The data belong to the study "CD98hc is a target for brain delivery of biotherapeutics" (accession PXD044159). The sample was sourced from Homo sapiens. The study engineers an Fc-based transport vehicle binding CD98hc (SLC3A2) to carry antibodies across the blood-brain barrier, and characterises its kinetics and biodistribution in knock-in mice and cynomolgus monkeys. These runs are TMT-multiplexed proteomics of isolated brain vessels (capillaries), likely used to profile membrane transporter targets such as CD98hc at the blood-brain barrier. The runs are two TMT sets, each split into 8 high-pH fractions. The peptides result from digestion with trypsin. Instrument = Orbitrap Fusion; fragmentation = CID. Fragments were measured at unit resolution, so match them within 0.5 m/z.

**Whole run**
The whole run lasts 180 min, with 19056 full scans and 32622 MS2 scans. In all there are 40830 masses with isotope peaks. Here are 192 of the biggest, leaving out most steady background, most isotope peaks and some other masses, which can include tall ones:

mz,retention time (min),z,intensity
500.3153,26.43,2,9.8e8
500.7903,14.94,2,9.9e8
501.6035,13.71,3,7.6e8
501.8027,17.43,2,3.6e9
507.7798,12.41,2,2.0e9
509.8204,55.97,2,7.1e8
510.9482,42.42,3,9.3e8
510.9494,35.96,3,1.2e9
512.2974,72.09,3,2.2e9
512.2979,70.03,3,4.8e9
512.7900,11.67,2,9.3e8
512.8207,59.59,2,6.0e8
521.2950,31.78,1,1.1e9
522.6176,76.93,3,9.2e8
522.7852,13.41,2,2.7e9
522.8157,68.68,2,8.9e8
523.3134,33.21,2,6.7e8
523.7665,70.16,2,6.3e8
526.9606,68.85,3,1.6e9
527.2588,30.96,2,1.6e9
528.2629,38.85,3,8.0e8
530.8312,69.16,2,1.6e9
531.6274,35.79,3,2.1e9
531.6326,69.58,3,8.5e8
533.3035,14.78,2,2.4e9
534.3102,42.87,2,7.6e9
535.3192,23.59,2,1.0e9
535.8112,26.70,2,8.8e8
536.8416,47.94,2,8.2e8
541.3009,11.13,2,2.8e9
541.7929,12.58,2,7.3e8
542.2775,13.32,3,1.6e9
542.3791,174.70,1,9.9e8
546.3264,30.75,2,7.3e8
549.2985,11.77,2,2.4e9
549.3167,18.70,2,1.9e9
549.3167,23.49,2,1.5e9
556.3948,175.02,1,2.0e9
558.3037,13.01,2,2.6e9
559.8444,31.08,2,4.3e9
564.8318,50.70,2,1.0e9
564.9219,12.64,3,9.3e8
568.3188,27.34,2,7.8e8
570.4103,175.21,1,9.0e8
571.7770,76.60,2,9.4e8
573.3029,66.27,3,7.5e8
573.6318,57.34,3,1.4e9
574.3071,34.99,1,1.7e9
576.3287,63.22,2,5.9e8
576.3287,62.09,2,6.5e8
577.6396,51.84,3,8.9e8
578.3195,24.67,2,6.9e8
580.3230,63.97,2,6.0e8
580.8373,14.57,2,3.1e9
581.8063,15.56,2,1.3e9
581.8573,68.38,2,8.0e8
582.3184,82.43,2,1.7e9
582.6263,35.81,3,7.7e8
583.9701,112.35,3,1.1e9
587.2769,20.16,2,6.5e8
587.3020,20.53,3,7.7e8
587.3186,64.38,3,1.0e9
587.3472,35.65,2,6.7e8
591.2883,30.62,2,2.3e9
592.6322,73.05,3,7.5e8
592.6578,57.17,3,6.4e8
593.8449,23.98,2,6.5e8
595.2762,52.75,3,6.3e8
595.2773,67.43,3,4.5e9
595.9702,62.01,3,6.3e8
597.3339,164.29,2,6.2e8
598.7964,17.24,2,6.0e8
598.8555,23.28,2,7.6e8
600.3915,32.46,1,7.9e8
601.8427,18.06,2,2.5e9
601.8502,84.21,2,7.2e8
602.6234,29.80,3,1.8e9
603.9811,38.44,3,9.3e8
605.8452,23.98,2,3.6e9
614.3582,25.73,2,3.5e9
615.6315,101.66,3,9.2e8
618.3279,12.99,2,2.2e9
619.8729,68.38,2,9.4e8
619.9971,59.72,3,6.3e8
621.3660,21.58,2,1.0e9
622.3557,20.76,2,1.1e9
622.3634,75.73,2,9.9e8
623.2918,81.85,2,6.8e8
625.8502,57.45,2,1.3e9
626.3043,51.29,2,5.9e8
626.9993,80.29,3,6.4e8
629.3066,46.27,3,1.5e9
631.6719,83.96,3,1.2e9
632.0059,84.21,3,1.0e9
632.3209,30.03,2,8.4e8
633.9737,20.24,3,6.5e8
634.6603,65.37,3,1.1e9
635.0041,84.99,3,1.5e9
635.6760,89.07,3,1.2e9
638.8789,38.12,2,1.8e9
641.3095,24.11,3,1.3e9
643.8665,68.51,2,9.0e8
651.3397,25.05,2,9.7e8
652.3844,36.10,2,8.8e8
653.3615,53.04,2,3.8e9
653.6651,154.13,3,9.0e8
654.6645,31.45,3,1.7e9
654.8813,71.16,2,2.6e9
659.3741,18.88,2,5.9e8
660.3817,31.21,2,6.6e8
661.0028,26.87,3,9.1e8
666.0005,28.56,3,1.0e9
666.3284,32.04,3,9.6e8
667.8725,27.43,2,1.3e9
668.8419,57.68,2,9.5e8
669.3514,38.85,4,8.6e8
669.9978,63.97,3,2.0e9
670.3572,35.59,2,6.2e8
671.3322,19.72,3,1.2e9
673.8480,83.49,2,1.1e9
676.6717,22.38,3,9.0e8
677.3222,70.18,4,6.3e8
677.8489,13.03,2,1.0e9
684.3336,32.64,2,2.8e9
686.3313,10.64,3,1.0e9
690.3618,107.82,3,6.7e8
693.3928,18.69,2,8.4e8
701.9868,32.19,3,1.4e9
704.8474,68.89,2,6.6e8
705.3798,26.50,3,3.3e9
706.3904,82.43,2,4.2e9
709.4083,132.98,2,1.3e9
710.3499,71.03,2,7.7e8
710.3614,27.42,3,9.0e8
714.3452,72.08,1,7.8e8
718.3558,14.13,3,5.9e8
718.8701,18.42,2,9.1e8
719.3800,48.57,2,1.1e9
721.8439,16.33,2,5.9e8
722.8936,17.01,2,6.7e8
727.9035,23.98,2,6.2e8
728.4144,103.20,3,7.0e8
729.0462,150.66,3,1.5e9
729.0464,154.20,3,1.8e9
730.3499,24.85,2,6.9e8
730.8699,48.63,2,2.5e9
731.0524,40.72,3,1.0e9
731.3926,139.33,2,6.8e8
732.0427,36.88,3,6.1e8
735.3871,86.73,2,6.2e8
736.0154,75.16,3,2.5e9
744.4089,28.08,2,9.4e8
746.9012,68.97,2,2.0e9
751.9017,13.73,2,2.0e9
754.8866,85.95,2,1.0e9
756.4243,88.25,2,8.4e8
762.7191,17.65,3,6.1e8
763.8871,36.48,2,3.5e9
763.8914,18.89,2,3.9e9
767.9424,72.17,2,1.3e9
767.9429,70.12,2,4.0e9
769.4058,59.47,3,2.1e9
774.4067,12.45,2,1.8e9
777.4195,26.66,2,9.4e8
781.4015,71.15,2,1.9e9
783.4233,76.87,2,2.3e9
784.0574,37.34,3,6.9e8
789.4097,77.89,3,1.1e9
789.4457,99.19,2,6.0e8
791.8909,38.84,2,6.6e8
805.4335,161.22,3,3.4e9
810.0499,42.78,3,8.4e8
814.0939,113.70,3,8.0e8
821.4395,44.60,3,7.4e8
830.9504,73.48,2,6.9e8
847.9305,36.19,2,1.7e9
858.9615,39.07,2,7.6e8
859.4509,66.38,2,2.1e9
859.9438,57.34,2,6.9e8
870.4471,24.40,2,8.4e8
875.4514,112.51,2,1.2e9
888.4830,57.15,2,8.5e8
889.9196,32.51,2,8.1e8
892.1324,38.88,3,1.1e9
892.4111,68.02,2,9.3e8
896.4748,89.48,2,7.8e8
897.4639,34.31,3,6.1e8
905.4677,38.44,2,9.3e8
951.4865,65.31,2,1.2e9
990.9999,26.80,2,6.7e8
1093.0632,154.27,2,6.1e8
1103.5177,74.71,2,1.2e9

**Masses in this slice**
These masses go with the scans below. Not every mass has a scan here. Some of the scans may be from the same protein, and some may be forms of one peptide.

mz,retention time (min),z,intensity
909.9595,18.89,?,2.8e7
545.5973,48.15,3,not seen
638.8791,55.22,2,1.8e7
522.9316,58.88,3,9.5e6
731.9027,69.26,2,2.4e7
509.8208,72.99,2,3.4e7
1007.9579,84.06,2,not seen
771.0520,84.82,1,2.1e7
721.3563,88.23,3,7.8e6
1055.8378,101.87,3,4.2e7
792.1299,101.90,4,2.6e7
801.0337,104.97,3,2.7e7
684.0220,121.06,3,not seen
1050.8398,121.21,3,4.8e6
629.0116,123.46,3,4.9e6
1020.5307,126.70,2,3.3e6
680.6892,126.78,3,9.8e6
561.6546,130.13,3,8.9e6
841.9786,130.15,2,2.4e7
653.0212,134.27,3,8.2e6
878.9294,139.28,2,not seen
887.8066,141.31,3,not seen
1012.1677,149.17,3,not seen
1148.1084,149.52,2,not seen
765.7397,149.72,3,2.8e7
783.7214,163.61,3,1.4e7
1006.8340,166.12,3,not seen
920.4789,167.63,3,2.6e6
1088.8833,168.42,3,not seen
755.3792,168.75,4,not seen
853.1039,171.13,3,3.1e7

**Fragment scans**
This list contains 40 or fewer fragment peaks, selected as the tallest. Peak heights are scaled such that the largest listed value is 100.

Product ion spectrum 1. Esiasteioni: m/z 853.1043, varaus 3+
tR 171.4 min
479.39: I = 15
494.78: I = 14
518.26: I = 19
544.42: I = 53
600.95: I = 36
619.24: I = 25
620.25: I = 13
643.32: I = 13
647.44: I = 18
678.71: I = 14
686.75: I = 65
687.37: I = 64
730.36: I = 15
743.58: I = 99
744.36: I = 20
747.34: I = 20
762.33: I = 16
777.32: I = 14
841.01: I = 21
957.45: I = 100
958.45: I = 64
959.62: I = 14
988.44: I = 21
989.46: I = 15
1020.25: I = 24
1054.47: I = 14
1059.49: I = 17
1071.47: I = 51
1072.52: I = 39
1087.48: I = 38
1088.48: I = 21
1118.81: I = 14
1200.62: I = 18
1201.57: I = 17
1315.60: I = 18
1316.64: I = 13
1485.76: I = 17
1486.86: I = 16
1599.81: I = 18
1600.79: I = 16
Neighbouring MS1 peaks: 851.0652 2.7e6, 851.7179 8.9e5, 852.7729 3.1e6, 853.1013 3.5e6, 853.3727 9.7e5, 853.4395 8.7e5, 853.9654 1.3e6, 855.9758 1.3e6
Hits:
1. (+229.16)-ANDITDEVLDGLNPIQTDVER isolated at M+1 (90%)
From: Laminin subunit alpha-3 (LAMA3, Q16787)
Peak assignments: y4 518.26, y5 619.24, y6 747.34, y8 957.45, y8²⁺ 479.39, y9 1071.47, y12²⁺ 678.71, b4 643.32, b7 988.44, b7²⁺ 494.78, b8 1087.48, b8²⁺ 544.42, b9 1200.62, b9²⁺ 600.95, b10 1315.60, b11²⁺ 686.75, b12 1485.76, b12²⁺ 743.58, b13 1599.81, b17²⁺ 1020.25, y6-NH3 730.36, y9-NH3 1054.47, a8 1059.49, y5 13C 620.25, y8 13C 958.45, b7 13C 989.46, y9 13C 1072.52, b8 13C 1088.48, b9 13C 1201.57, b10 13C 1316.64, b12 13C 1486.86, b13 13C 1600.79

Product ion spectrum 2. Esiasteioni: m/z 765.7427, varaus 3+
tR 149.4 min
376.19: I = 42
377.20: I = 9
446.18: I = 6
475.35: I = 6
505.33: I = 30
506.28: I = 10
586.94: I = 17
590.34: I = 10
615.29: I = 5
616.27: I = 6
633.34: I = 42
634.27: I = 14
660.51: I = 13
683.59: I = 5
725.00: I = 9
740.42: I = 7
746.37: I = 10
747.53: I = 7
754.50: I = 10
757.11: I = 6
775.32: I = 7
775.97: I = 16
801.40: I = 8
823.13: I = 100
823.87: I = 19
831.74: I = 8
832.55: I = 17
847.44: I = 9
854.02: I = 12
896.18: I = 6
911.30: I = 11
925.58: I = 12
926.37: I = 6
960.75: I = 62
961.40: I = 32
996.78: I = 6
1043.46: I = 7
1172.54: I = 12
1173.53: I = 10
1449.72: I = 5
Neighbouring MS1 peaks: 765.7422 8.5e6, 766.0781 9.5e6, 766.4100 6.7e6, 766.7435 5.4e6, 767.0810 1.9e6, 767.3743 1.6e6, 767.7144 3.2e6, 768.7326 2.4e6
Hits:
1. (+229.16)-ELTDLNQEFETLQEK(+229.16) (99%)
From: Laminin subunit alpha-3 (LAMA3, Q16787)
Peak assignments: y1 376.19, y2 505.33, y3 633.34, y4 746.37, y5 847.44, b5 801.40, b7 1043.46, b8 1172.54, b8²⁺ 586.94, b9²⁺ 660.51, b10²⁺ 725.00, b11²⁺ 775.32, b12²⁺ 831.74, b13²⁺ 896.18, b14²⁺ 960.75, y3-H2O 615.29, y3-NH3 616.27, b12-H2O²⁺ 823.13, y1 13C 377.20, y2 13C 506.28, y3 13C 634.27, b8 13C 1173.53

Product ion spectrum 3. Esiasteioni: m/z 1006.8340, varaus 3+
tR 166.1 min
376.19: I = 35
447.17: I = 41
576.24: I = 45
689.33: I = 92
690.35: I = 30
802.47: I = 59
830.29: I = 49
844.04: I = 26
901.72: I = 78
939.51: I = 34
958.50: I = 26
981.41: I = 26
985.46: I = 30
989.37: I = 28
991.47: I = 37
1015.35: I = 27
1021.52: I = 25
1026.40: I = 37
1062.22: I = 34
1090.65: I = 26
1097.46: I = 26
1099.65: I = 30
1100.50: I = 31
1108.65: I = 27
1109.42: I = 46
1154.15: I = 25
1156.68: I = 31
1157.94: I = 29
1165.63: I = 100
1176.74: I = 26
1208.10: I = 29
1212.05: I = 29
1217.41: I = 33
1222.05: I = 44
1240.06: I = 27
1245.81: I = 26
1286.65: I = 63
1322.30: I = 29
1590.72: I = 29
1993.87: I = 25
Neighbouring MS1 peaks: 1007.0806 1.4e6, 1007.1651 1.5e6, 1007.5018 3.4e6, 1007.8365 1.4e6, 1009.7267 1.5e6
Hits:
1. LSDVDRDGMLDDEEFALASHLIEAK(+229.16) (99%)
From: EH domain-containing protein 2 (EHD2, Q9NZN4)
Peak assignments: y1 376.19, y2 447.17, y3 576.24, y4 689.33, y5 802.47, y6 939.51, y7 1026.40, y8 1097.46, y13²⁺ 844.04, y16²⁺ 1015.35, b9 989.37, b11 1217.41, b14 1590.72, b20²⁺ 1108.65, b21²⁺ 1165.63, b22²⁺ 1222.05, b23²⁺ 1286.65, b24²⁺ 1322.30, y19-H2O²⁺ 1157.94, b21-H2O²⁺ 1156.68, y20³⁺ or a8 830.29, y14²⁺ or y22³⁺ 901.72, y4 13C 690.35

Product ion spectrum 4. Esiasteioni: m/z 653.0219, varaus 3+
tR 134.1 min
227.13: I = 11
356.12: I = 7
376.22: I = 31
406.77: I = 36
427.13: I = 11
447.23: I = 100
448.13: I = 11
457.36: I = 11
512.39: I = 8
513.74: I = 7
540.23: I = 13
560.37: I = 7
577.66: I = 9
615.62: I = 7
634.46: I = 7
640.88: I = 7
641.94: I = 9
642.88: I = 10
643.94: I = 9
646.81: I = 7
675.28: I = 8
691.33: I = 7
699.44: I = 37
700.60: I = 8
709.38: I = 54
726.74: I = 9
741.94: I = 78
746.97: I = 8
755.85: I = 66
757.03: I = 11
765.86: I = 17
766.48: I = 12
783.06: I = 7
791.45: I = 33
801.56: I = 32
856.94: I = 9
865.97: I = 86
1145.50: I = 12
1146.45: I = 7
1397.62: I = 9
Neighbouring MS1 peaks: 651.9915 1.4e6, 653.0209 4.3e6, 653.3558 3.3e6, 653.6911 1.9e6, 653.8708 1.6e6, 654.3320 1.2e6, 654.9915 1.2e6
Hits:
1. LLEALDEM(+15.99)LTHDIAK(+229.16) (99%)
From: EH domain-containing protein 2 (EHD2, Q9NZN4)
Peak assignments: y1 376.22, y2 447.23, y3 560.37, y4 675.28, y5²⁺ 406.77, y10²⁺ 709.38, y11²⁺ 765.86, y12²⁺ 801.56, y13²⁺ 865.97, y13³⁺ 577.66, y14³⁺ 615.62, b2 227.13, b3 356.12, b4 427.13, b5 540.23, b10 1145.50, b11²⁺ 641.94, b12 1397.62, b12²⁺ 699.44, b13²⁺ 755.85, b14²⁺ 791.45, y9-H2O²⁺ 642.88, y13-H2O²⁺ 856.94, b13-H2O²⁺ 746.97, a5 512.39, y6²⁺ or b8-H2O²⁺ 457.36, y2 13C 448.13, b10 13C 1146.45

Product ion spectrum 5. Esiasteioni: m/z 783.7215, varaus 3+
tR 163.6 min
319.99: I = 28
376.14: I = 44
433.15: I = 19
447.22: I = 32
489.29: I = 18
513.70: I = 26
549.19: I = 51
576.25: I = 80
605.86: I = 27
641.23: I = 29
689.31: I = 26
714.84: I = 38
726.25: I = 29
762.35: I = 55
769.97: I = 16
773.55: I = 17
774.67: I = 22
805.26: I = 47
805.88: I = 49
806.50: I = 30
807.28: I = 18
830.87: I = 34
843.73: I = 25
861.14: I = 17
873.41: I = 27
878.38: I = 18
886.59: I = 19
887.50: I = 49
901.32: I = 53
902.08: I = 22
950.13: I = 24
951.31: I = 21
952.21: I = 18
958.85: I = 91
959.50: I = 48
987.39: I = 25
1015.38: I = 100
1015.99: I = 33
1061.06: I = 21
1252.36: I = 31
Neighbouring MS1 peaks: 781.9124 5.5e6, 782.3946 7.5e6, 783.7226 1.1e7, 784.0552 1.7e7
Relative to scan 3, the neutral mass is about 669.34 Da lighter. Recurring here: scan 3's y1, y2, y3, y4, y13²⁺ and y16²⁺. Shifted by that mass, divided by the ion's charge: scan 3's b9 to 319.99 (b3 here), b21²⁺ to 830.87 (b15²⁺ here), b22²⁺ to 887.50 (b16²⁺ here), b24²⁺ to 987.39 (b18²⁺ here).
Hits:
1. DGM(+15.99)LDDEEFALASHLIEAK(+229.16) (99%)
From: EH domain-containing protein 2 (EHD2, Q9NZN4)
Peak assignments: y1 376.14, y2 447.22, y3 576.25, y4 689.31, y7²⁺ 513.70, y8²⁺ 549.19, y9²⁺ 605.86, y10²⁺ 641.23, y11²⁺ 714.84, y13²⁺ 843.73, y14²⁺ 901.32, y15²⁺ 958.85, y16²⁺ 1015.38, y17³⁺ 726.25, b3 319.99, b4 433.15, b11 1252.36, b14²⁺ 774.67, b15²⁺ 830.87, b16²⁺ 887.50, b18²⁺ 987.39, y15-H2O²⁺ 950.13, b16-H2O²⁺ 878.38

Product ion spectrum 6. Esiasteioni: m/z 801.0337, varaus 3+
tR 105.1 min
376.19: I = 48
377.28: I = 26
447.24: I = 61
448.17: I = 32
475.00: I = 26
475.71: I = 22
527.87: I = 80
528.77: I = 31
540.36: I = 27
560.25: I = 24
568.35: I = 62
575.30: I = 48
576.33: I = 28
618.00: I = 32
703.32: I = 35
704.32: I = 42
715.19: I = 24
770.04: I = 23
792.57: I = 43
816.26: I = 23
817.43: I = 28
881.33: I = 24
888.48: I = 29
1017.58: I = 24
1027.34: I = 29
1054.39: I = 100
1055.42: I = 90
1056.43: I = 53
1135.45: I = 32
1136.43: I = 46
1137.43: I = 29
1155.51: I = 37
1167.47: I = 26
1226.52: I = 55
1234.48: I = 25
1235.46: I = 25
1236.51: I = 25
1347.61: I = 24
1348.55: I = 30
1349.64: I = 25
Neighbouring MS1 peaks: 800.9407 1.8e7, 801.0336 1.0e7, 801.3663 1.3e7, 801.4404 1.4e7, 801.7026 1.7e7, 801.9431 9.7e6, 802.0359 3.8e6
Hits:
1. (+229.16)-GC(+57.02)DC(+57.02)NLEGVLPEIC(+57.02)DAHGR (90%)
From: Laminin subunit alpha-3 (LAMA3, Q16787)
Peak assignments: y6 715.19, y9 1054.39, y9²⁺ 527.87, y10 1167.47, b2 447.24, b8 1135.45, b9 1234.48, b9²⁺ 618.00, b10 1347.61, b4-H2O 704.32

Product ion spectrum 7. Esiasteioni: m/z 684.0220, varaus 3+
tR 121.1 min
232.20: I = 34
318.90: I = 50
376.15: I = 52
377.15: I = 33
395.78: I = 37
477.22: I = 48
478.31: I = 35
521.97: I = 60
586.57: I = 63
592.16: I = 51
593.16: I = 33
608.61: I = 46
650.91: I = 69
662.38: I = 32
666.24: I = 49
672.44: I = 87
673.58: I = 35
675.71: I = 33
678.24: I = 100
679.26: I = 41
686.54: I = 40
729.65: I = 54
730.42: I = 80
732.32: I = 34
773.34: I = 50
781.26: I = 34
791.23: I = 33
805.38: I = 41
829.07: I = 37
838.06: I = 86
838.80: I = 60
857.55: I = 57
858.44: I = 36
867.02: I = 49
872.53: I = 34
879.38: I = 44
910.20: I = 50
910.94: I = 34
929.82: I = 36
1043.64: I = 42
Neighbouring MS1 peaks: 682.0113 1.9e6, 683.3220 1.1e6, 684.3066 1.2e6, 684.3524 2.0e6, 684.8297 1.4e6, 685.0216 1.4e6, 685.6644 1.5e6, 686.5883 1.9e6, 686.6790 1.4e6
Hits:
1. (+229.16)-LTLSEVGLEEASDTGSGR (99%)
From: Laminin subunit alpha-3 (LAMA3, Q16787)
Peak assignments: y2 232.20, y4 376.15, y5 477.22, y6 592.16, y7 679.26, y9 879.38, b5 773.34, b6 872.53, b9²⁺ 586.57, b10²⁺ 650.91, b11²⁺ 686.54, b14²⁺ 838.06, b16²⁺ 910.20, b14-H2O²⁺ 829.07, precursor-H2O³⁺ 678.24

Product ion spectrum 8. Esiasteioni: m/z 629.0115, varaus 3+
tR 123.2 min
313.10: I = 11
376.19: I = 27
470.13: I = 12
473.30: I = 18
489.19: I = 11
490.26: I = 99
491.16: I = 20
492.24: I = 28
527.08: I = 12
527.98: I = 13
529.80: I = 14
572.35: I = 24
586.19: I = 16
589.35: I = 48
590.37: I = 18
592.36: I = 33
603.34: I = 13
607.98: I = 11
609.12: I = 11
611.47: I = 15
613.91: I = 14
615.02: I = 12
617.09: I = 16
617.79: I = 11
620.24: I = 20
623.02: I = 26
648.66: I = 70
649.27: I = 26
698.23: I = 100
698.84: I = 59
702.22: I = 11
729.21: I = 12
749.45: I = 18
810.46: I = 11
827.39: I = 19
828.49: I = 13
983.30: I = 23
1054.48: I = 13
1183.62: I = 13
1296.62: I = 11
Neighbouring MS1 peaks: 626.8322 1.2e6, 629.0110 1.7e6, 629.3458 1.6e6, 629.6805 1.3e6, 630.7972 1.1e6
Hits:
1. NENQEVIGVAELVNK(+229.16) (99%)
From: cGMP-dependent 3',5'-cyclic phosphodiesterase (PDE2A, O00408)
Peak assignments: y1 376.19, y2 490.26, y3 589.35, y8²⁺ 529.80, y9²⁺ 586.19, b7 827.39, b9 983.30, b10 1054.48, b10²⁺ 527.98, b11 1183.62, b11²⁺ 592.36, b12 1296.62, b12²⁺ 648.66, b13²⁺ 698.23, y2-NH3 473.30, y3-NH3 572.35, b9²⁺ or y7-H2O²⁺ 492.24, precursor-H2O³⁺ 623.02, y2 13C 491.16, y3 13C 590.37, b7 13C 828.49

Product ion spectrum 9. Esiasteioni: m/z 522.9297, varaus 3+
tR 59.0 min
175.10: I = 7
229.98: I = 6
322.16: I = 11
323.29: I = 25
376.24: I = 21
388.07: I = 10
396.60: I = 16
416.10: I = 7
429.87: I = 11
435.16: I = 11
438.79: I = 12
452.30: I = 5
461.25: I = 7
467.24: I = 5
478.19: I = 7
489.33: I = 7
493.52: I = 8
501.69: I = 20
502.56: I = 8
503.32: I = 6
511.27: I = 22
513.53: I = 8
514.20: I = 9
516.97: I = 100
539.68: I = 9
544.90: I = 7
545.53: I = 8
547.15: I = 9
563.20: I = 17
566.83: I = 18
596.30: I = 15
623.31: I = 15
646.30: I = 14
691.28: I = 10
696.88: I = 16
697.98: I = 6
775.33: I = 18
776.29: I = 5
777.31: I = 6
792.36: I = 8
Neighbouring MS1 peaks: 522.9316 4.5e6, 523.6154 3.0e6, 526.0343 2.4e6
Hits:
1. (+229.16)-ADMVETQQLM(+15.99)R (99%)
From: EH domain-containing protein 2 (EHD2, Q9NZN4)
Peak assignments: y1 175.10, y2 322.16, y3 435.16, y4 563.20, y5 691.28, y6 792.36, y6²⁺ 396.60, y7²⁺ 461.25, b2 416.10, b3 547.15, b4 646.30, b5 775.33, b6²⁺ 438.79, b8²⁺ 566.83, b9²⁺ 623.31, b10²⁺ 696.88, y7-H2O²⁺ 452.30, y8-H2O²⁺ 501.69, b6-H2O²⁺ 429.87, precursor-H2O³⁺ 516.97, b5 13C 776.29

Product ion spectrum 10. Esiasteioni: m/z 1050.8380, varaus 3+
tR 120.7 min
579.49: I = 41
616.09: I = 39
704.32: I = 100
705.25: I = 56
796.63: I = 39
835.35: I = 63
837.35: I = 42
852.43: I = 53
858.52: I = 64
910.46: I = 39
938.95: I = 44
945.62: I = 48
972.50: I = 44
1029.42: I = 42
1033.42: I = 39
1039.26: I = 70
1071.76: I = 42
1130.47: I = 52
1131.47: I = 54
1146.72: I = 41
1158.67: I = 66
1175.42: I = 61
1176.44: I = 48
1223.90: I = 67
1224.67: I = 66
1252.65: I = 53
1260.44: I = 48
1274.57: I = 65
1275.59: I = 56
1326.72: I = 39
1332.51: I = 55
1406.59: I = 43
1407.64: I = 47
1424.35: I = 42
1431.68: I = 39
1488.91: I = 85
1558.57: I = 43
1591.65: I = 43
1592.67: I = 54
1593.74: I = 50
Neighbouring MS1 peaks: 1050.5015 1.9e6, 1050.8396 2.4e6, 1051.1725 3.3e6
Hits:
1. (+229.16)-QEELESTEVGVQ(+0.98)GGAFEGTHMGPFVER (65%)
2. (+229.16)-QEELESTEVGVQGGAFEGTHMGPFVER isolated at M+1 (20%)
From: EH domain-containing protein 2 (EHD2, Q9NZN4)
Peak assignments for the leading candidate: y6 704.32, y7 835.35, y8 972.50, y10 1130.47, y12 1406.59, y15 1591.65, y15²⁺ 796.63, y17²⁺ 910.46, y18²⁺ 938.95, y25²⁺ 1332.51, b3 616.09, b5 858.52, b8 1175.42, b9 1274.57, b14²⁺ 837.35, b18²⁺ 1039.26, b20²⁺ 1158.67, b21²⁺ 1223.90, b22²⁺ 1252.65, b25²⁺ 1424.35, b26²⁺ 1488.91, y6 13C 705.25, b8 13C 1176.44, b9 13C 1275.59, y12 13C 1407.64

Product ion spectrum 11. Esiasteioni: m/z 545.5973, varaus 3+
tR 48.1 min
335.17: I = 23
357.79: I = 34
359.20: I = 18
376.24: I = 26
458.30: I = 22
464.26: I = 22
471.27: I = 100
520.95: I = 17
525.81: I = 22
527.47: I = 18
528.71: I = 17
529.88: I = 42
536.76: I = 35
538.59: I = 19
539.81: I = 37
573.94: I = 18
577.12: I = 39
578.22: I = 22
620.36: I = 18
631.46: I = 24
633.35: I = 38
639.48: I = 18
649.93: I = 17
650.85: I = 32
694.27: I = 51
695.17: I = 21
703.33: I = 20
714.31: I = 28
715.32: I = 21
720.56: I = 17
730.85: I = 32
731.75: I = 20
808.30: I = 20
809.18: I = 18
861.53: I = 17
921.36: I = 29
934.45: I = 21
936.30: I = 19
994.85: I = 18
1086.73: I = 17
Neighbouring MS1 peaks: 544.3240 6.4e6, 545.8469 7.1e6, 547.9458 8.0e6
Hits:
1. (+229.16)-GYEDGGIHLEC(+57.02)R (99%)
From: Butyrophilin subfamily 3 member A2 (BTN3A2, P78410) (or a close relative)
Peak assignments: y2 335.17, y3 464.26, y4 577.12, y5 714.31, y5²⁺ 357.79, y8²⁺ 471.27, b4 694.27, b5²⁺ 376.24, b6 808.30, b7 921.36, b8²⁺ 529.88, b10²⁺ 650.85, b11²⁺ 730.85, b8-H2O²⁺ 520.95, precursor-H2O³⁺ 539.81, b4 13C 695.17

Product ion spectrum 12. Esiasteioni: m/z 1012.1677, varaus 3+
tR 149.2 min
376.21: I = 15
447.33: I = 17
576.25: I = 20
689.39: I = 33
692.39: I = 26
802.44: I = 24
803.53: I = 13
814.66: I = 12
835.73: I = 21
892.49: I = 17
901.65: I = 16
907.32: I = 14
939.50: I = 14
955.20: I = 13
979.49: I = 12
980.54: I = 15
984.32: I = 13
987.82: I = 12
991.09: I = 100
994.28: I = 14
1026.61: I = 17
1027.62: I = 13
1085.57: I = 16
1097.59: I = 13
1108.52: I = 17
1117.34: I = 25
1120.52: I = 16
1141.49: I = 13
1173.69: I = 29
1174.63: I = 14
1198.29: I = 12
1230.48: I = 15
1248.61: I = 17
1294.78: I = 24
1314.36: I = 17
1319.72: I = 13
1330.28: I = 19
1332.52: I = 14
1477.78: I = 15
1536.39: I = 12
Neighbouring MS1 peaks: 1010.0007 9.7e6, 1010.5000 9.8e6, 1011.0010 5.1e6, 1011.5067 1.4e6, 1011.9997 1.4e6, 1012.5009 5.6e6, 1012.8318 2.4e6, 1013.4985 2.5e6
Against scan 3, this peptide measures about 16.00 Da heavier. The peaks in common include scan 3's y1, y2, y3, y4, y5, y6, y7 and y8. Moved by the same mass, divided by the ion's charge: scan 3's b21²⁺ to 1173.69, b22²⁺ to 1230.48, b23²⁺ to 1294.78, b24²⁺ to 1330.28.
Hits:
1. LSDVDRDGM(+15.99)LDDEEFALASHLIEAK(+229.16) (99%)
From: EH domain-containing protein 2 (EHD2, Q9NZN4)
Peak assignments: y1 376.21, y2 447.33, y3 576.25, y4 689.39, y5 802.44, y6 939.50, y7 1026.61, y8 1097.59, y14²⁺ 901.65, y22³⁺ 907.32, b21²⁺ 1173.69, b22²⁺ 1230.48, b23²⁺ 1294.78, b24²⁺ 1330.28, y14-H2O²⁺ 892.49, b20²⁺ or y18²⁺ 1117.34, y5 13C 803.53, y7 13C 1027.62

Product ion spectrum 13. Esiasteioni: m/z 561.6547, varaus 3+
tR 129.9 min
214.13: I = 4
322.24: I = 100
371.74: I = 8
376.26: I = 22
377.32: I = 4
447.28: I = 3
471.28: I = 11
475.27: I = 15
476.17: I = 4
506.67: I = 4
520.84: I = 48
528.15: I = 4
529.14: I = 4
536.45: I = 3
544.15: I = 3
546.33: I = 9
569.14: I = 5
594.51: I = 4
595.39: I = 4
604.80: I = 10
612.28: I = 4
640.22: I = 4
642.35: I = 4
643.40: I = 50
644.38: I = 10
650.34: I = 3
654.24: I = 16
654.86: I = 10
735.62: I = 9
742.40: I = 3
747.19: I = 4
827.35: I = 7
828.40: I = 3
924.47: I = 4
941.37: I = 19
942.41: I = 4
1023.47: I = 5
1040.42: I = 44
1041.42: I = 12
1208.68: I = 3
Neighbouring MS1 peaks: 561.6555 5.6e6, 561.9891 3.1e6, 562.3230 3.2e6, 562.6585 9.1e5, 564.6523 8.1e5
Hits:
1. NVGLDIEAEVPAVK(+229.16) (99%)
From: T-complex protein 1 subunit theta (CCT8, P50990)
Peak assignments: y1 376.26, y2 475.27, y3 546.33, y4 643.40, y4²⁺ 322.24, y5 742.40, y8²⁺ 536.45, y10²⁺ 650.34, y12²⁺ 735.62, b2 214.13, b6 612.28, b9 941.37, b9²⁺ 471.28, b10 1040.42, b10²⁺ 520.84, b12 1208.68, b12²⁺ 604.80, b13²⁺ 654.24, b10-NH3 1023.47, y1 13C 377.32, y2 13C 476.17, y4 13C 644.38, b10 13C 1041.42

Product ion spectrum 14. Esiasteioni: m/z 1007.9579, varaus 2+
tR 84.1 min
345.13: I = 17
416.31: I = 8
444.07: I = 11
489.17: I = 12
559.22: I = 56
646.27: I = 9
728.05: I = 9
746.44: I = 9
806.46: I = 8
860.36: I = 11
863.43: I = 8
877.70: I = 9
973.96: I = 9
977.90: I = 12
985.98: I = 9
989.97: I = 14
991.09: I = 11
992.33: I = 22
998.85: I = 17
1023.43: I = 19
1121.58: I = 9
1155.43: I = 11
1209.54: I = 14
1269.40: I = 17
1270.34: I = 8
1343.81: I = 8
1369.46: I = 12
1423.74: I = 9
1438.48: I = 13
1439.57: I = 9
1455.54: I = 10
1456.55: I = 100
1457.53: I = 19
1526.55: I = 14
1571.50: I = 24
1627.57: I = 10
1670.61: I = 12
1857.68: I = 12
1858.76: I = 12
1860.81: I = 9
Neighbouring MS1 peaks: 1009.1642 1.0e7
Hits:
1. (+229.16)-DVDSC(+57.02)GEYNWATVGGR (99%)
From: Lymphocyte antigen 75 (LY75, O60449)
Peak assignments: y5 489.17, y7 746.44, y8 860.36, y9 1023.43, y11 1209.54, y12 1369.46, y13 1456.55, y14 1571.50, y15 1670.61, b1 345.13, b2 444.07, b3 559.22, b4 646.27, b5 806.46, b6 863.43, b7 992.33, b8 1155.43, b9 1269.40, b10 1455.54, b11 1526.55, b12 1627.57, a2 416.31, b10-NH3 or y13-H2O 1438.48, precursor-H2O²⁺ 998.85, b9 13C 1270.34, y13 13C 1457.53

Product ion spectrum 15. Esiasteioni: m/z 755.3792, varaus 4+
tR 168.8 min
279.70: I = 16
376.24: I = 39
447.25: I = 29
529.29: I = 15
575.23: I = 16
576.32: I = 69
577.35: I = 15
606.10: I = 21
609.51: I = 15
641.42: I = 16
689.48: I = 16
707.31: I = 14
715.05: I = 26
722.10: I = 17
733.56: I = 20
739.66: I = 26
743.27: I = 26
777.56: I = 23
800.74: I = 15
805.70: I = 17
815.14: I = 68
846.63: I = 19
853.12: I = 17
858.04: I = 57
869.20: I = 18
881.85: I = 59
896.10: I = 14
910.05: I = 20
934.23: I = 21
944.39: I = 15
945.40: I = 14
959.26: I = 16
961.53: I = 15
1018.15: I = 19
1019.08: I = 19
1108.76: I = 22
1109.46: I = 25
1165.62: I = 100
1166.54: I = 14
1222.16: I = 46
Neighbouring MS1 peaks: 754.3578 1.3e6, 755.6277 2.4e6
The same neutral mass as scan 3, at another charge, but 3 min later. The peaks in common include scan 3's b21²⁺, b22²⁺, y1, y2, y3 and y4.
Hits:
1. LSDVDRDGMLDDEEFALASHLIEAK(+229.16) (99%)
From: EH domain-containing protein 2 (EHD2, Q9NZN4)
Peak assignments: y1 376.24, y2 447.25, y3 576.32, y4 689.48, y9²⁺ 606.10, y10²⁺ 641.42, y15²⁺ 959.26, b11²⁺ 609.51, b17²⁺ 961.53, b21²⁺ 1165.62, b21³⁺ 777.56, b22²⁺ 1222.16, b22³⁺ 815.14, b23³⁺ 858.04, b24³⁺ 881.85, y11²⁺ or y17-H2O³⁺ 715.05, b15²⁺ or y21³⁺ 869.20, y18²⁺ or b20²⁺ 1109.46, y3 13C 577.35

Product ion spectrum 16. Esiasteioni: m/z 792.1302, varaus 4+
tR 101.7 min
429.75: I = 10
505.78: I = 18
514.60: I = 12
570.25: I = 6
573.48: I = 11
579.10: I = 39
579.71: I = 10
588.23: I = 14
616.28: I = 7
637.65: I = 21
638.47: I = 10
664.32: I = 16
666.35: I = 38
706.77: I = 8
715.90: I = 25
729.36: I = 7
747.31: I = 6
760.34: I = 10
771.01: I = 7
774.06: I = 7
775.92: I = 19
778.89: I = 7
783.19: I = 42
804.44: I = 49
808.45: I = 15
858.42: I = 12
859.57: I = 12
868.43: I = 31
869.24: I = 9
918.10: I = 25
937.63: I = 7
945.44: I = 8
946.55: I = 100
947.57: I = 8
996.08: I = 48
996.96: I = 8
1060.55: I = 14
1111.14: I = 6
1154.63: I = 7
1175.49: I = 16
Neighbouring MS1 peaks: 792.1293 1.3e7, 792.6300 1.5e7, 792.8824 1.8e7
Hits:
1. (+229.16)-QEELESTEVGVQGGAFEGTHM(+15.99)GPFVER (99%)
From: EH domain-containing protein 2 (EHD2, Q9NZN4)
Peak assignments: y13²⁺ 747.31, y14²⁺ 775.92, y15²⁺ 804.44, y16²⁺ 868.43, y17²⁺ 918.10, y18²⁺ 946.55, y19²⁺ 996.08, y19³⁺ 664.32, y20²⁺ 1060.55, y21²⁺ 1111.14, y22²⁺ 1154.63, b3 616.28, b4 729.36, b5 858.42, b5²⁺ 429.75, b6 945.44, b8 1175.49, b10²⁺ 666.35, b11²⁺ 715.90, b13²⁺ 808.45, y16-H2O²⁺ 859.57, a3 or b8²⁺ 588.23

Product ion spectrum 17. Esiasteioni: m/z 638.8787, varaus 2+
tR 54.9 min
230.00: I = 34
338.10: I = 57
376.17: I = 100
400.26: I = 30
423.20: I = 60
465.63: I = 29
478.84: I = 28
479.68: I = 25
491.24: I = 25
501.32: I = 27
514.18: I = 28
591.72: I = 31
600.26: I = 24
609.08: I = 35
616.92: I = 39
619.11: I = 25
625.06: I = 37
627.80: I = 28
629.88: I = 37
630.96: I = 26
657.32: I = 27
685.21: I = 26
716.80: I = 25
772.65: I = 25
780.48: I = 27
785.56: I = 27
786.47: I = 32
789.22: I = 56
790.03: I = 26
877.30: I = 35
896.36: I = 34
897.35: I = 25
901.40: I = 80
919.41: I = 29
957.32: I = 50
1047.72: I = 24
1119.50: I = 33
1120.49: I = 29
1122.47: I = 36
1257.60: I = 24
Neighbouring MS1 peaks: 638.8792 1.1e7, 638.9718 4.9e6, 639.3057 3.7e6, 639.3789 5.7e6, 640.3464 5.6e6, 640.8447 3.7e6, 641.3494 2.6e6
Hits:
1. (+229.16)-GITGVEDK(+229.16) (65%)
From: Transketolase (TKT, P29401), if the peptide is right
Peak assignments: y1 376.17, y2 491.24, y6 877.30, b2 400.26, b3 501.32, b5 657.32, b6 786.47, b7 901.40, precursor-H2O²⁺ 629.88

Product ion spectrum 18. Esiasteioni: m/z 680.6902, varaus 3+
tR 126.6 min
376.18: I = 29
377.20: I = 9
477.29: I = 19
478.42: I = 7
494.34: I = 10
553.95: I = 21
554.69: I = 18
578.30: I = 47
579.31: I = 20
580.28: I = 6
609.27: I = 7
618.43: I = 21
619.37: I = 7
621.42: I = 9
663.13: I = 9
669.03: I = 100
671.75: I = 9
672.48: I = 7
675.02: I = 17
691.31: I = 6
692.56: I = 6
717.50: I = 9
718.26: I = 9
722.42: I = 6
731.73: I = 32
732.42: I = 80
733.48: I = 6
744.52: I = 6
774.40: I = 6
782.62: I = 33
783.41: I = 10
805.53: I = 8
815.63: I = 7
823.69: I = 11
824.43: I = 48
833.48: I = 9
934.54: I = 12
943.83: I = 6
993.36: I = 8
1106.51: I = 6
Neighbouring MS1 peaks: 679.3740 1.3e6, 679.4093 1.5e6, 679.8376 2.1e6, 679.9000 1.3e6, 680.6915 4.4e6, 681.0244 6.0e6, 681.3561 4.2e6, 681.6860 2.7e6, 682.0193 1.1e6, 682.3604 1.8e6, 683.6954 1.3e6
Hits:
1. (+229.16)-GSTMEEELENITTK(+229.16) (99%)
From: Cytosolic phospholipase A2 (PLA2G4A, P47712)
Peak assignments: y1 376.18, y2 477.29, y3 578.30, y4 691.31, y5 805.53, y6 934.54, b7 993.36, b8 1106.51, b8²⁺ 553.95, b9²⁺ 618.43, b11²⁺ 731.73, b12²⁺ 782.62, y11-H2O²⁺ 774.40, b9-H2O²⁺ 609.27, y1 13C 377.20, y2 13C 478.42, y3 13C 579.31

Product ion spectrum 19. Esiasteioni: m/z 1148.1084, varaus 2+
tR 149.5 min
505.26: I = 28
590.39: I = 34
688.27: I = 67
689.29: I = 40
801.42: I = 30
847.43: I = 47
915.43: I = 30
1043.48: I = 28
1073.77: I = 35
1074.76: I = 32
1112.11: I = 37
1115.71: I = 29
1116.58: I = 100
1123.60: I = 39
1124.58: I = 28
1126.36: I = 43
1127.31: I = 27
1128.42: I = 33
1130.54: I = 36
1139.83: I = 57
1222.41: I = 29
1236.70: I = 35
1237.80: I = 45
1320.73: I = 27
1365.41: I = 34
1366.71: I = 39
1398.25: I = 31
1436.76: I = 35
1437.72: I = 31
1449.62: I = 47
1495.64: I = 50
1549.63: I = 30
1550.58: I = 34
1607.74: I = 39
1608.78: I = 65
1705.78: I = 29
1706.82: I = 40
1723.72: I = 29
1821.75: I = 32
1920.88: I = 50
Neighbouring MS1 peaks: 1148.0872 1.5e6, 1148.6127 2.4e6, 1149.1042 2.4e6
The same neutral mass as scan 2, in a different charge state and at about the same time. Shared peaks include scan 2's b5, b7, y2 and y5.
Hits:
1. (+229.16)-ELTDLNQEFETLQEK(+229.16) (99%)
From: Laminin subunit alpha-3 (LAMA3, Q16787)
Peak assignments: y2 505.26, y5 847.43, y7 1123.60, y11 1607.74, b4 688.27, b5 801.42, b6 915.43, b7 1043.48, b11 1549.63, y12-NH3 1705.78, b4 13C 689.29, y7 13C 1124.58, b11 13C 1550.58

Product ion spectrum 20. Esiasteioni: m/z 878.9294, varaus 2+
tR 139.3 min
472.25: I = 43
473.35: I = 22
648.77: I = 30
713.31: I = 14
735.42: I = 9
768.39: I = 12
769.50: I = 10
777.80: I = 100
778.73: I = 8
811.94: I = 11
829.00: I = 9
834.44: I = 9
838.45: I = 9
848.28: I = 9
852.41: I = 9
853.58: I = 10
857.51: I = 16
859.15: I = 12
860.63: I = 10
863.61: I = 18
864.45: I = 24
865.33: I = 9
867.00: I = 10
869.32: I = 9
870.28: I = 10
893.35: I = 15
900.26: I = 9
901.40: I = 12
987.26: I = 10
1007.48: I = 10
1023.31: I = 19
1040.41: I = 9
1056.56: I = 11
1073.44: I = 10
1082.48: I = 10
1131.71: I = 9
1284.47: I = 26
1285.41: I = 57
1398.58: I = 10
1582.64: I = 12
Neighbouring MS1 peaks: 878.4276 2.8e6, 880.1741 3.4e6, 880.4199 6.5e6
Hits:
1. (+229.16)-ESC(+57.02)FELTSQDRR (30%)
2. C(+57.02)IQANYSLMENGK(+229.16) (20%)
Peak assignments for the leading candidate: y11 1398.58, b11 1582.64, y7-H2O 857.51, b4-H2O 735.42, b5-H2O 864.45, b5-H2O 13C 865.33

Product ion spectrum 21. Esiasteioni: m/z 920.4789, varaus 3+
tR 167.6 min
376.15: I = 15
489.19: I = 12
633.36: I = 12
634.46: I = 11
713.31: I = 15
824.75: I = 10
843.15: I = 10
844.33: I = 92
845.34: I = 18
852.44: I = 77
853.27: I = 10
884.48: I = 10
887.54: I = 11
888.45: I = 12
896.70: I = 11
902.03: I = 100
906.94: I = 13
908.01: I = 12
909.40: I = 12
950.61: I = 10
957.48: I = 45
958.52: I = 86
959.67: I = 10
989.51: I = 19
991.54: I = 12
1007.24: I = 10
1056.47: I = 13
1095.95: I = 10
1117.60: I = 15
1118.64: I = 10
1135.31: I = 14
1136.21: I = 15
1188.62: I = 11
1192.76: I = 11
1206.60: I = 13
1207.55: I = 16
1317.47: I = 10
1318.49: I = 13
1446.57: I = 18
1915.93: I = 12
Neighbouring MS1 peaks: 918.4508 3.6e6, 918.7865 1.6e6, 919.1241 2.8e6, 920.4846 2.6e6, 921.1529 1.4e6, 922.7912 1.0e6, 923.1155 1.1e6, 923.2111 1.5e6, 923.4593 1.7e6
Hits:
1. (+229.16)-LQEIYLQAEEQEVLPEELSNR (99%)
From: Uncharacterized protein CXorf38 (CXorf38, Q8TB03)
Peak assignments: y3 376.15, y4 489.19, y7 844.33, y8 957.48, y9 1056.47, b6 989.51, b7 1117.60, b8 1188.62, b10 1446.57, b12²⁺ 852.44, b13²⁺ 902.03, b14 1915.93, b14²⁺ 958.52, b15²⁺ 1007.24, b18²⁺ 1192.76, b17²⁺ or y19-H2O²⁺ 1136.21, y7 13C 845.34, b7 13C 1118.64

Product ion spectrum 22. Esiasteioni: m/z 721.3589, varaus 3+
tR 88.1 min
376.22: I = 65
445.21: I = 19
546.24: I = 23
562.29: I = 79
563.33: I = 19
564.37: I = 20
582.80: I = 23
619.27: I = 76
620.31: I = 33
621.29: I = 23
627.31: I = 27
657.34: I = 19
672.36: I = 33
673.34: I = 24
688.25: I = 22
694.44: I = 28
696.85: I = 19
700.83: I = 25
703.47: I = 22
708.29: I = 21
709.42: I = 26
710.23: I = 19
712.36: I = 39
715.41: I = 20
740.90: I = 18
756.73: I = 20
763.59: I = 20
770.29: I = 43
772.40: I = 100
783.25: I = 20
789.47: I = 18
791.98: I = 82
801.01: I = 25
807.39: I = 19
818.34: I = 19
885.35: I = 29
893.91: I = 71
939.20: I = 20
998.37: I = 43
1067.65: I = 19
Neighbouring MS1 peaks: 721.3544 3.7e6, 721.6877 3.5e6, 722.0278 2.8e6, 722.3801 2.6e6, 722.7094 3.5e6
Hits:
1. EPNSENVDISSGGGVTGWK(+229.16) (90%)
From: Ras-related protein Rab-10 (RAB10, P61026)
Peak assignments: y1 376.22, y2 562.29, y3 619.27, y10²⁺ 582.80, y12²⁺ 696.85, b7 770.29, b8 885.35, b9 998.37, b14²⁺ 672.36, b16²⁺ 772.40, b17²⁺ 801.01, b18²⁺ 893.91, b17-H2O²⁺ 791.98, precursor-H2O³⁺ 715.41, y2 13C 563.33, y3 13C 620.31

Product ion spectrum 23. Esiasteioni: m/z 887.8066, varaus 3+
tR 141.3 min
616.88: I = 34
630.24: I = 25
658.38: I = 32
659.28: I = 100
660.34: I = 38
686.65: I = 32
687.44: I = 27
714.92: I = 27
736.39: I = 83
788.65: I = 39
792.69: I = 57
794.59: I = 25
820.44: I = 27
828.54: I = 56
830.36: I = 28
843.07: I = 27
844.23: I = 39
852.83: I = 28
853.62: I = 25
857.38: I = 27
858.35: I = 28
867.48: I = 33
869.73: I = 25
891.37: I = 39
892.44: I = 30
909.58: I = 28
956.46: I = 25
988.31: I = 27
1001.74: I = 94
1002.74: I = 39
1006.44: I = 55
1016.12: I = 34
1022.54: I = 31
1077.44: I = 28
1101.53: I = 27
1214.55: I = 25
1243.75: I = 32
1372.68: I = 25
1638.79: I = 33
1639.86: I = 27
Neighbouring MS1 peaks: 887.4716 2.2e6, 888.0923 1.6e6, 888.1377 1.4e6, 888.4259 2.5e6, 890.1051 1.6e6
Hits:
1. (+229.16)-SINDPEHPLTLEELNVVEQVR isolated at M+1 (60%)
From: Cytosolic iron-sulfur assembly component 2B (CIAO2B, Q9Y3D0), if the peptide is right
Peak assignments: y5 630.24, y8 956.46, y10 1214.55, y14 1638.79, y14²⁺ 820.44, y17²⁺ 1001.74, b4 659.28, b7 1022.54, b9²⁺ 616.88, b12²⁺ 788.65, b13²⁺ 852.83, b14²⁺ 909.58, b16²⁺ 1016.12, b20²⁺ 1243.75, b6-H2O 867.48, b8-H2O 1101.53, b10-H2O²⁺ 658.38, a6 857.38, y12²⁺ or b11-H2O²⁺ 714.92, b4 13C 660.34, y14 13C 1639.86

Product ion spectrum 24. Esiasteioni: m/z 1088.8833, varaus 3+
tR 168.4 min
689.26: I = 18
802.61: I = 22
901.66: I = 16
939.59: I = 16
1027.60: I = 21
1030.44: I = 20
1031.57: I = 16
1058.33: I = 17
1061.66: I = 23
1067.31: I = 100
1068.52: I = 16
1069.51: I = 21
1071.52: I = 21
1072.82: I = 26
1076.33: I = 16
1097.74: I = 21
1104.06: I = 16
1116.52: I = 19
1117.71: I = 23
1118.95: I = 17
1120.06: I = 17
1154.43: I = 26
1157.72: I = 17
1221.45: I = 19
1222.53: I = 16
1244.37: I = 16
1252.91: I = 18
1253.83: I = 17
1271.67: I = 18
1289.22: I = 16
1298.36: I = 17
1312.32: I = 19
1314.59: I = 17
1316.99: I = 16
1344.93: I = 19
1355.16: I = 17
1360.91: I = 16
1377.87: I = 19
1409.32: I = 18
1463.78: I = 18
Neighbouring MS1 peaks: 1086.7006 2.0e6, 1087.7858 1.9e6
Against scan 12, this peptide measures about 230.15 Da heavier. Recurring here: that scan's y5, y6, y8 and y14²⁺.
Hits:
1. (+229.16)-LSDVDR(+0.98)DGM(+15.99)LDDEEFALASHLIEAK(+229.16) (75%)
2. (+229.16)-LSDVDRDGM(+15.99)LDDEEFALASHLIEAK(+229.16) isolated at M+1 (10%)
From: EH domain-containing protein 2 (EHD2, Q9NZN4)
Peak assignments for the leading candidate: y5 802.61, y6 939.59, y8 1097.74, y14²⁺ 901.66, y18²⁺ 1117.71, y22²⁺ 1360.91, b11 1463.78, b18²⁺ 1120.06, b8-NH3 1071.52

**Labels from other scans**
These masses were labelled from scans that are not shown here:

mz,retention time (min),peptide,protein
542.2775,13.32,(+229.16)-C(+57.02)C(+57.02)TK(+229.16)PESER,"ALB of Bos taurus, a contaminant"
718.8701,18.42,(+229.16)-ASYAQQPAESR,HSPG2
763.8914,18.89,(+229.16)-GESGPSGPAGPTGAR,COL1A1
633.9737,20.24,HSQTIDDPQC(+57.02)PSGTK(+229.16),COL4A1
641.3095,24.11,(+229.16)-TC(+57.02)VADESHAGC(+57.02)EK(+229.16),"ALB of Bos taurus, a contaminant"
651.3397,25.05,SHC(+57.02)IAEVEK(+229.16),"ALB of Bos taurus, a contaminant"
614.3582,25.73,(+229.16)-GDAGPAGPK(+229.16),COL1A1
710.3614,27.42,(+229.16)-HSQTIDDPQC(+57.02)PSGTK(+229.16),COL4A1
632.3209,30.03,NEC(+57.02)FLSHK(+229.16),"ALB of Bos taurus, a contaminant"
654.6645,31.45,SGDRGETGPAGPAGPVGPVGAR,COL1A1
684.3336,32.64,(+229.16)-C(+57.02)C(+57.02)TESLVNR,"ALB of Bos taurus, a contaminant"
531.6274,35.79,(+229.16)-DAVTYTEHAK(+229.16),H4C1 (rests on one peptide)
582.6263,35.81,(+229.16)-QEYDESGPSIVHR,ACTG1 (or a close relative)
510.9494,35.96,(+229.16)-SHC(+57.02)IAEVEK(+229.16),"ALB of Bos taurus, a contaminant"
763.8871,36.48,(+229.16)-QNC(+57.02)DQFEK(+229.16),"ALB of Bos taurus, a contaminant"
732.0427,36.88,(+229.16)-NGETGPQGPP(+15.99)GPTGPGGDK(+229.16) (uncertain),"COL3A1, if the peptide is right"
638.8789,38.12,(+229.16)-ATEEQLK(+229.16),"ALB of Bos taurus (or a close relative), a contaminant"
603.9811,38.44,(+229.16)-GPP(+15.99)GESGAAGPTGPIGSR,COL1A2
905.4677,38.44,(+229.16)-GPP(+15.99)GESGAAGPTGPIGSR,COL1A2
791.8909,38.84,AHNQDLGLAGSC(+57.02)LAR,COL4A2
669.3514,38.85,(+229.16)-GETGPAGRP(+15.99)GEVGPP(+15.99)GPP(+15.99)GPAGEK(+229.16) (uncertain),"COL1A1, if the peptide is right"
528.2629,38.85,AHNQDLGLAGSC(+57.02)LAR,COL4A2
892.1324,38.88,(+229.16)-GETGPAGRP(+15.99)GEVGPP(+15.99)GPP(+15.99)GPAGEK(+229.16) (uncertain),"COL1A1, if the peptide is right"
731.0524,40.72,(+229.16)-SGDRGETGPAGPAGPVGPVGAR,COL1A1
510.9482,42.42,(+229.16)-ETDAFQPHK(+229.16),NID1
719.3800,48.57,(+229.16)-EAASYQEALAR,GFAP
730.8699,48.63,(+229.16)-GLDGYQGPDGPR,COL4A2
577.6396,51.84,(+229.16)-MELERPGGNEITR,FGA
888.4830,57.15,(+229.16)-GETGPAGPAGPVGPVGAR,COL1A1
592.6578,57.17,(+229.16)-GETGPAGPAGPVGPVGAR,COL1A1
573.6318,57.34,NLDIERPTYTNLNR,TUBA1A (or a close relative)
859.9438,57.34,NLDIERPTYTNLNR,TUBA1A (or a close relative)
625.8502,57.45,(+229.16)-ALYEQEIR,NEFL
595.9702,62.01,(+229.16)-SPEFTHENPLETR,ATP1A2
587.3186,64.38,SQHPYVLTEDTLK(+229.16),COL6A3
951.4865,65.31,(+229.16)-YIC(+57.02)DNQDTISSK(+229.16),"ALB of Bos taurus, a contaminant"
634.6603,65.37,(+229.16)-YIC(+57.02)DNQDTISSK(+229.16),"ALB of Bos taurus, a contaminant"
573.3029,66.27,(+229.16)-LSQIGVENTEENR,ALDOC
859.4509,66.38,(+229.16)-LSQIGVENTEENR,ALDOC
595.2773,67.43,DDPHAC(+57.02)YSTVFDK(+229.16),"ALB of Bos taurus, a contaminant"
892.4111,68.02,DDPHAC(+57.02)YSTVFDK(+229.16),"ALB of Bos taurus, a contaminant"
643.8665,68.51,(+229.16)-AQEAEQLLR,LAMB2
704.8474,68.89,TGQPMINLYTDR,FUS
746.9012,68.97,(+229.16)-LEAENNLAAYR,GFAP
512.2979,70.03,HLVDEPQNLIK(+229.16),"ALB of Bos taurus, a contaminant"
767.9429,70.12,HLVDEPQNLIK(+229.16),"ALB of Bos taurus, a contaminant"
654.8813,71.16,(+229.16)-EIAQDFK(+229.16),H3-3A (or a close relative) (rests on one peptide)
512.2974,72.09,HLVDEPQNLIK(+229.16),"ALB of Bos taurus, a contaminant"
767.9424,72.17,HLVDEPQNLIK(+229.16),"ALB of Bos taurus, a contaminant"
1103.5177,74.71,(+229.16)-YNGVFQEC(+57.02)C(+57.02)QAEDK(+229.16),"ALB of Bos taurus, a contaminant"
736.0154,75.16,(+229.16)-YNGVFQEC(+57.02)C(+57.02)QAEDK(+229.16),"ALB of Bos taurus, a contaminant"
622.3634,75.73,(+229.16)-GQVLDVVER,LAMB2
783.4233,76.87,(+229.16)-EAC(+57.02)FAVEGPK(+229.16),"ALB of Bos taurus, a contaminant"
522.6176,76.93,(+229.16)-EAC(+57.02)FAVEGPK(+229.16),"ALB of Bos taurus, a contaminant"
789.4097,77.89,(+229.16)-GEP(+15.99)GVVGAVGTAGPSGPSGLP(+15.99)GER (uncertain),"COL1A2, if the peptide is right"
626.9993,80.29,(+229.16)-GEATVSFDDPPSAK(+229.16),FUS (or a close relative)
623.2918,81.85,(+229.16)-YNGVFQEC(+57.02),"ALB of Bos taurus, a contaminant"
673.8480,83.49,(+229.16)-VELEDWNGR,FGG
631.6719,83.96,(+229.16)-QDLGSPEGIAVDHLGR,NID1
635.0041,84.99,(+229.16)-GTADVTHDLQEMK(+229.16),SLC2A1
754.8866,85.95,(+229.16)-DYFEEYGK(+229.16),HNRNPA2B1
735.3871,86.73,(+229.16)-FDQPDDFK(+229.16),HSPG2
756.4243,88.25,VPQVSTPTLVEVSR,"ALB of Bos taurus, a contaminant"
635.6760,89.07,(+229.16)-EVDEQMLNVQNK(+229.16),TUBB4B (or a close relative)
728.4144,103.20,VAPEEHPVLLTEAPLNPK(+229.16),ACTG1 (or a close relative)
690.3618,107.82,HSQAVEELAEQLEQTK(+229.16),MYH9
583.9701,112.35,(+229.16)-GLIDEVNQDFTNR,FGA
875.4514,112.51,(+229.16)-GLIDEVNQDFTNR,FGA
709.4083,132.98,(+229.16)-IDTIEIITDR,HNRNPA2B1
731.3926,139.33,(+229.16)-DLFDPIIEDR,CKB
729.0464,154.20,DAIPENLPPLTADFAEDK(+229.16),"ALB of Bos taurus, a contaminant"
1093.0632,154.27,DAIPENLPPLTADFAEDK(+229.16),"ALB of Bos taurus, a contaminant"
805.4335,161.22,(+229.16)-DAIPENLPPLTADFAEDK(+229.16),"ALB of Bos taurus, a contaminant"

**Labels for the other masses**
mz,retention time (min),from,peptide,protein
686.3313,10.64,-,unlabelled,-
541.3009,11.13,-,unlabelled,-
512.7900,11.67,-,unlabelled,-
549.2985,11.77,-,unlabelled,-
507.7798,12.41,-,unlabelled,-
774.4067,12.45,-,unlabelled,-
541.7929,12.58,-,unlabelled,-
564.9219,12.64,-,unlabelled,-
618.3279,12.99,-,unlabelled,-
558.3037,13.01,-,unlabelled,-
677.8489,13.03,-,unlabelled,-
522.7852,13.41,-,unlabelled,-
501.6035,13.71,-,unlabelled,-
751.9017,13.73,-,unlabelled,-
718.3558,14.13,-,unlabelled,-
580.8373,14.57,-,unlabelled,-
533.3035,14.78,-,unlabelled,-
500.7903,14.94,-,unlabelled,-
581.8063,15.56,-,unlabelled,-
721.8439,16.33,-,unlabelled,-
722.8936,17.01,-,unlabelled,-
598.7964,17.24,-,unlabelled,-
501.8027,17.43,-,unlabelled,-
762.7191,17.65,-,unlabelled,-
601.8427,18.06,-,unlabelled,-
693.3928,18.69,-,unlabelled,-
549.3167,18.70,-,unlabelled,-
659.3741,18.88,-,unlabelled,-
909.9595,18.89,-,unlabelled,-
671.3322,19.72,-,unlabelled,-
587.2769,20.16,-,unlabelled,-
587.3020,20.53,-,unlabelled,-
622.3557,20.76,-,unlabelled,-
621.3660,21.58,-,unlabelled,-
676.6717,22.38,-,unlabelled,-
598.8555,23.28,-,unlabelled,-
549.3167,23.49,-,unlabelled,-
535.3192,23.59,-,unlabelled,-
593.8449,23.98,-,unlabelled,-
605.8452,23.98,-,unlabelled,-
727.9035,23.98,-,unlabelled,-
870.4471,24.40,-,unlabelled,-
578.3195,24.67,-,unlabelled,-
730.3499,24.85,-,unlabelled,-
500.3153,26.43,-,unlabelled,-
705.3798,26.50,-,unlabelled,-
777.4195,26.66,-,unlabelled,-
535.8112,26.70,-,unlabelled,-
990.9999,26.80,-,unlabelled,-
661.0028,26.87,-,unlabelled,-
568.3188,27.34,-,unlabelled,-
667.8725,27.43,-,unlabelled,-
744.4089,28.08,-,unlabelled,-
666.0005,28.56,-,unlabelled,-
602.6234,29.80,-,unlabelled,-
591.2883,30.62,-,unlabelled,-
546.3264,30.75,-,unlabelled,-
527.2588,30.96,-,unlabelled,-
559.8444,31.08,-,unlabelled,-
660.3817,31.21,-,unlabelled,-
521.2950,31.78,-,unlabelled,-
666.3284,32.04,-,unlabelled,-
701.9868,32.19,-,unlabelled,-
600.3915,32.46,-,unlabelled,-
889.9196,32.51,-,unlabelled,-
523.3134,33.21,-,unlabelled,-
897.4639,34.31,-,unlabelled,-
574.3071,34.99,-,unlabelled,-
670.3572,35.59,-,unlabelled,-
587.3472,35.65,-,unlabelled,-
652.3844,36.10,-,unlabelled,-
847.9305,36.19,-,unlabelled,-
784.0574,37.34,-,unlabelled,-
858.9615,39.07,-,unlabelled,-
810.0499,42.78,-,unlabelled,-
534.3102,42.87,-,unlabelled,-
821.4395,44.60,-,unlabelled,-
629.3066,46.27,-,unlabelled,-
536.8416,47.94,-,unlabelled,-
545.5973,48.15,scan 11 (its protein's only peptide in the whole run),(+229.16)-GYEDGGIHLEC(+57.02)R,BTN3A2 (or a close relative) (rests on one peptide)
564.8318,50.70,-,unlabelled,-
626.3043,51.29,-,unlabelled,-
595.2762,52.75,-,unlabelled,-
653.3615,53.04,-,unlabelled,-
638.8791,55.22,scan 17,(+229.16)-GITGVEDK(+229.16) (uncertain),"TKT, if the peptide is right"
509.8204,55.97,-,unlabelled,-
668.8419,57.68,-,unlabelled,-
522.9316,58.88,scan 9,(+229.16)-ADMVETQQLM(+15.99)R,EHD2
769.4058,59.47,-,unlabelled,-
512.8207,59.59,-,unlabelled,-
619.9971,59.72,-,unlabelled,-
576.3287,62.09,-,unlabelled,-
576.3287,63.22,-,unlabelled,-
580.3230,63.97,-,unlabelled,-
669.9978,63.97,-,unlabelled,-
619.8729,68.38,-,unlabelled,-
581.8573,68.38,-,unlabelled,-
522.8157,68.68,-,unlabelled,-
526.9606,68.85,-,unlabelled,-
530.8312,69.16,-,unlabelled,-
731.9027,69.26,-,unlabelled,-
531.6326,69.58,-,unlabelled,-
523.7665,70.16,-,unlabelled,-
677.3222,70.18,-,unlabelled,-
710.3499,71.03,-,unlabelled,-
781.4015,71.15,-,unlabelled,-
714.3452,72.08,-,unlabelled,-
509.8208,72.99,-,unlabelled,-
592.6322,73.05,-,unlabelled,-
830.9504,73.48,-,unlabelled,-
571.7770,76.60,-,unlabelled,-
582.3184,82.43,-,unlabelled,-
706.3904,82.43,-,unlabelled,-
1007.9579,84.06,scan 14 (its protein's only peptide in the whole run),(+229.16)-DVDSC(+57.02)GEYNWATVGGR,LY75 (rests on one peptide)
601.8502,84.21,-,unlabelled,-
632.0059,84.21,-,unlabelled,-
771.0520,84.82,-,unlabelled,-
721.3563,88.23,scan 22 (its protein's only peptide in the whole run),EPNSENVDISSGGGVTGWK(+229.16),RAB10 (rests on one peptide)
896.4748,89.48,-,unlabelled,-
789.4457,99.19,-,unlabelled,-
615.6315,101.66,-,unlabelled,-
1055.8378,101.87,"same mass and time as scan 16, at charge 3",(+229.16)-QEELESTEVGVQGGAFEGTHM(+15.99)GPFVER,EHD2
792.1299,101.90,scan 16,(+229.16)-QEELESTEVGVQGGAFEGTHM(+15.99)GPFVER,EHD2
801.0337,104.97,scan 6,(+229.16)-GC(+57.02)DC(+57.02)NLEGVLPEIC(+57.02)DAHGR,LAMA3
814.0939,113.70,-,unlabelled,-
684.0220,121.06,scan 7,(+229.16)-LTLSEVGLEEASDTGSGR,LAMA3
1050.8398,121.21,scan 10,(+229.16)-QEELESTEVGVQ(+0.98)GGAFEGTHMGPFVER (uncertain),EHD2
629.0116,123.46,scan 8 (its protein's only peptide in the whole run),NENQEVIGVAELVNK(+229.16),PDE2A (rests on one peptide)
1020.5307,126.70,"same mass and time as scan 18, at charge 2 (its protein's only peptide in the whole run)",(+229.16)-GSTMEEELENITTK(+229.16),PLA2G4A (rests on one peptide)
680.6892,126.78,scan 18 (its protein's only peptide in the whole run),(+229.16)-GSTMEEELENITTK(+229.16),PLA2G4A (rests on one peptide)
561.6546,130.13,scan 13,NVGLDIEAEVPAVK(+229.16),CCT8
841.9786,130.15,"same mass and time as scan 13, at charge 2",NVGLDIEAEVPAVK(+229.16),CCT8
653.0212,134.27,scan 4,LLEALDEM(+15.99)LTHDIAK(+229.16),EHD2
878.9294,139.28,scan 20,(+229.16)-ESC(+57.02)FELTSQDRR (only a guess),-
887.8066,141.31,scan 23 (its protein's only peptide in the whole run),(+229.16)-SINDPEHPLTLEELNVVEQVR isolated at M+1 (uncertain),"CIAO2B, if the peptide is right (rests on one peptide)"
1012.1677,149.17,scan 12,LSDVDRDGM(+15.99)LDDEEFALASHLIEAK(+229.16),EHD2
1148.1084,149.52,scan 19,(+229.16)-ELTDLNQEFETLQEK(+229.16),LAMA3
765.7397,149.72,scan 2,(+229.16)-ELTDLNQEFETLQEK(+229.16),LAMA3
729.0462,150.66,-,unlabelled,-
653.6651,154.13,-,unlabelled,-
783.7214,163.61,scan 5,DGM(+15.99)LDDEEFALASHLIEAK(+229.16),EHD2
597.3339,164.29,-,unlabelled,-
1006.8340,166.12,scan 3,LSDVDRDGMLDDEEFALASHLIEAK(+229.16),EHD2
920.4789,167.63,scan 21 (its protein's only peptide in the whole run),(+229.16)-LQEIYLQAEEQEVLPEELSNR,CXorf38 (rests on one peptide)
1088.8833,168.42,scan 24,(+229.16)-LSDVDR(+0.98)DGM(+15.99)LDDEEFALASHLIEAK(+229.16) (uncertain),EHD2
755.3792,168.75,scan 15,LSDVDRDGMLDDEEFALASHLIEAK(+229.16),EHD2
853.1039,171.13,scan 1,(+229.16)-ANDITDEVLDGLNPIQTDVER isolated at M+1,LAMA3
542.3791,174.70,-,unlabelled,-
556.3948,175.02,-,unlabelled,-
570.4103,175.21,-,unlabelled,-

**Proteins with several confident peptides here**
- Scans 1, 2, 6, 7 and 19: 4 peptides of Laminin subunit alpha-3 (LAMA3, Q16787). These scans cover residues 490-508, 1629-1646, 1894-1908 and 2295-2315 of its 3333 residues.
- Scans 3, 4, 5, 9, 10, 12, 15, 16 and 24: 5 peptides of EH domain-containing protein 2 (EHD2, Q9NZN4). These scans cover residues 221-231, 378-392, 399-425 and 492-516 of its 543 residues.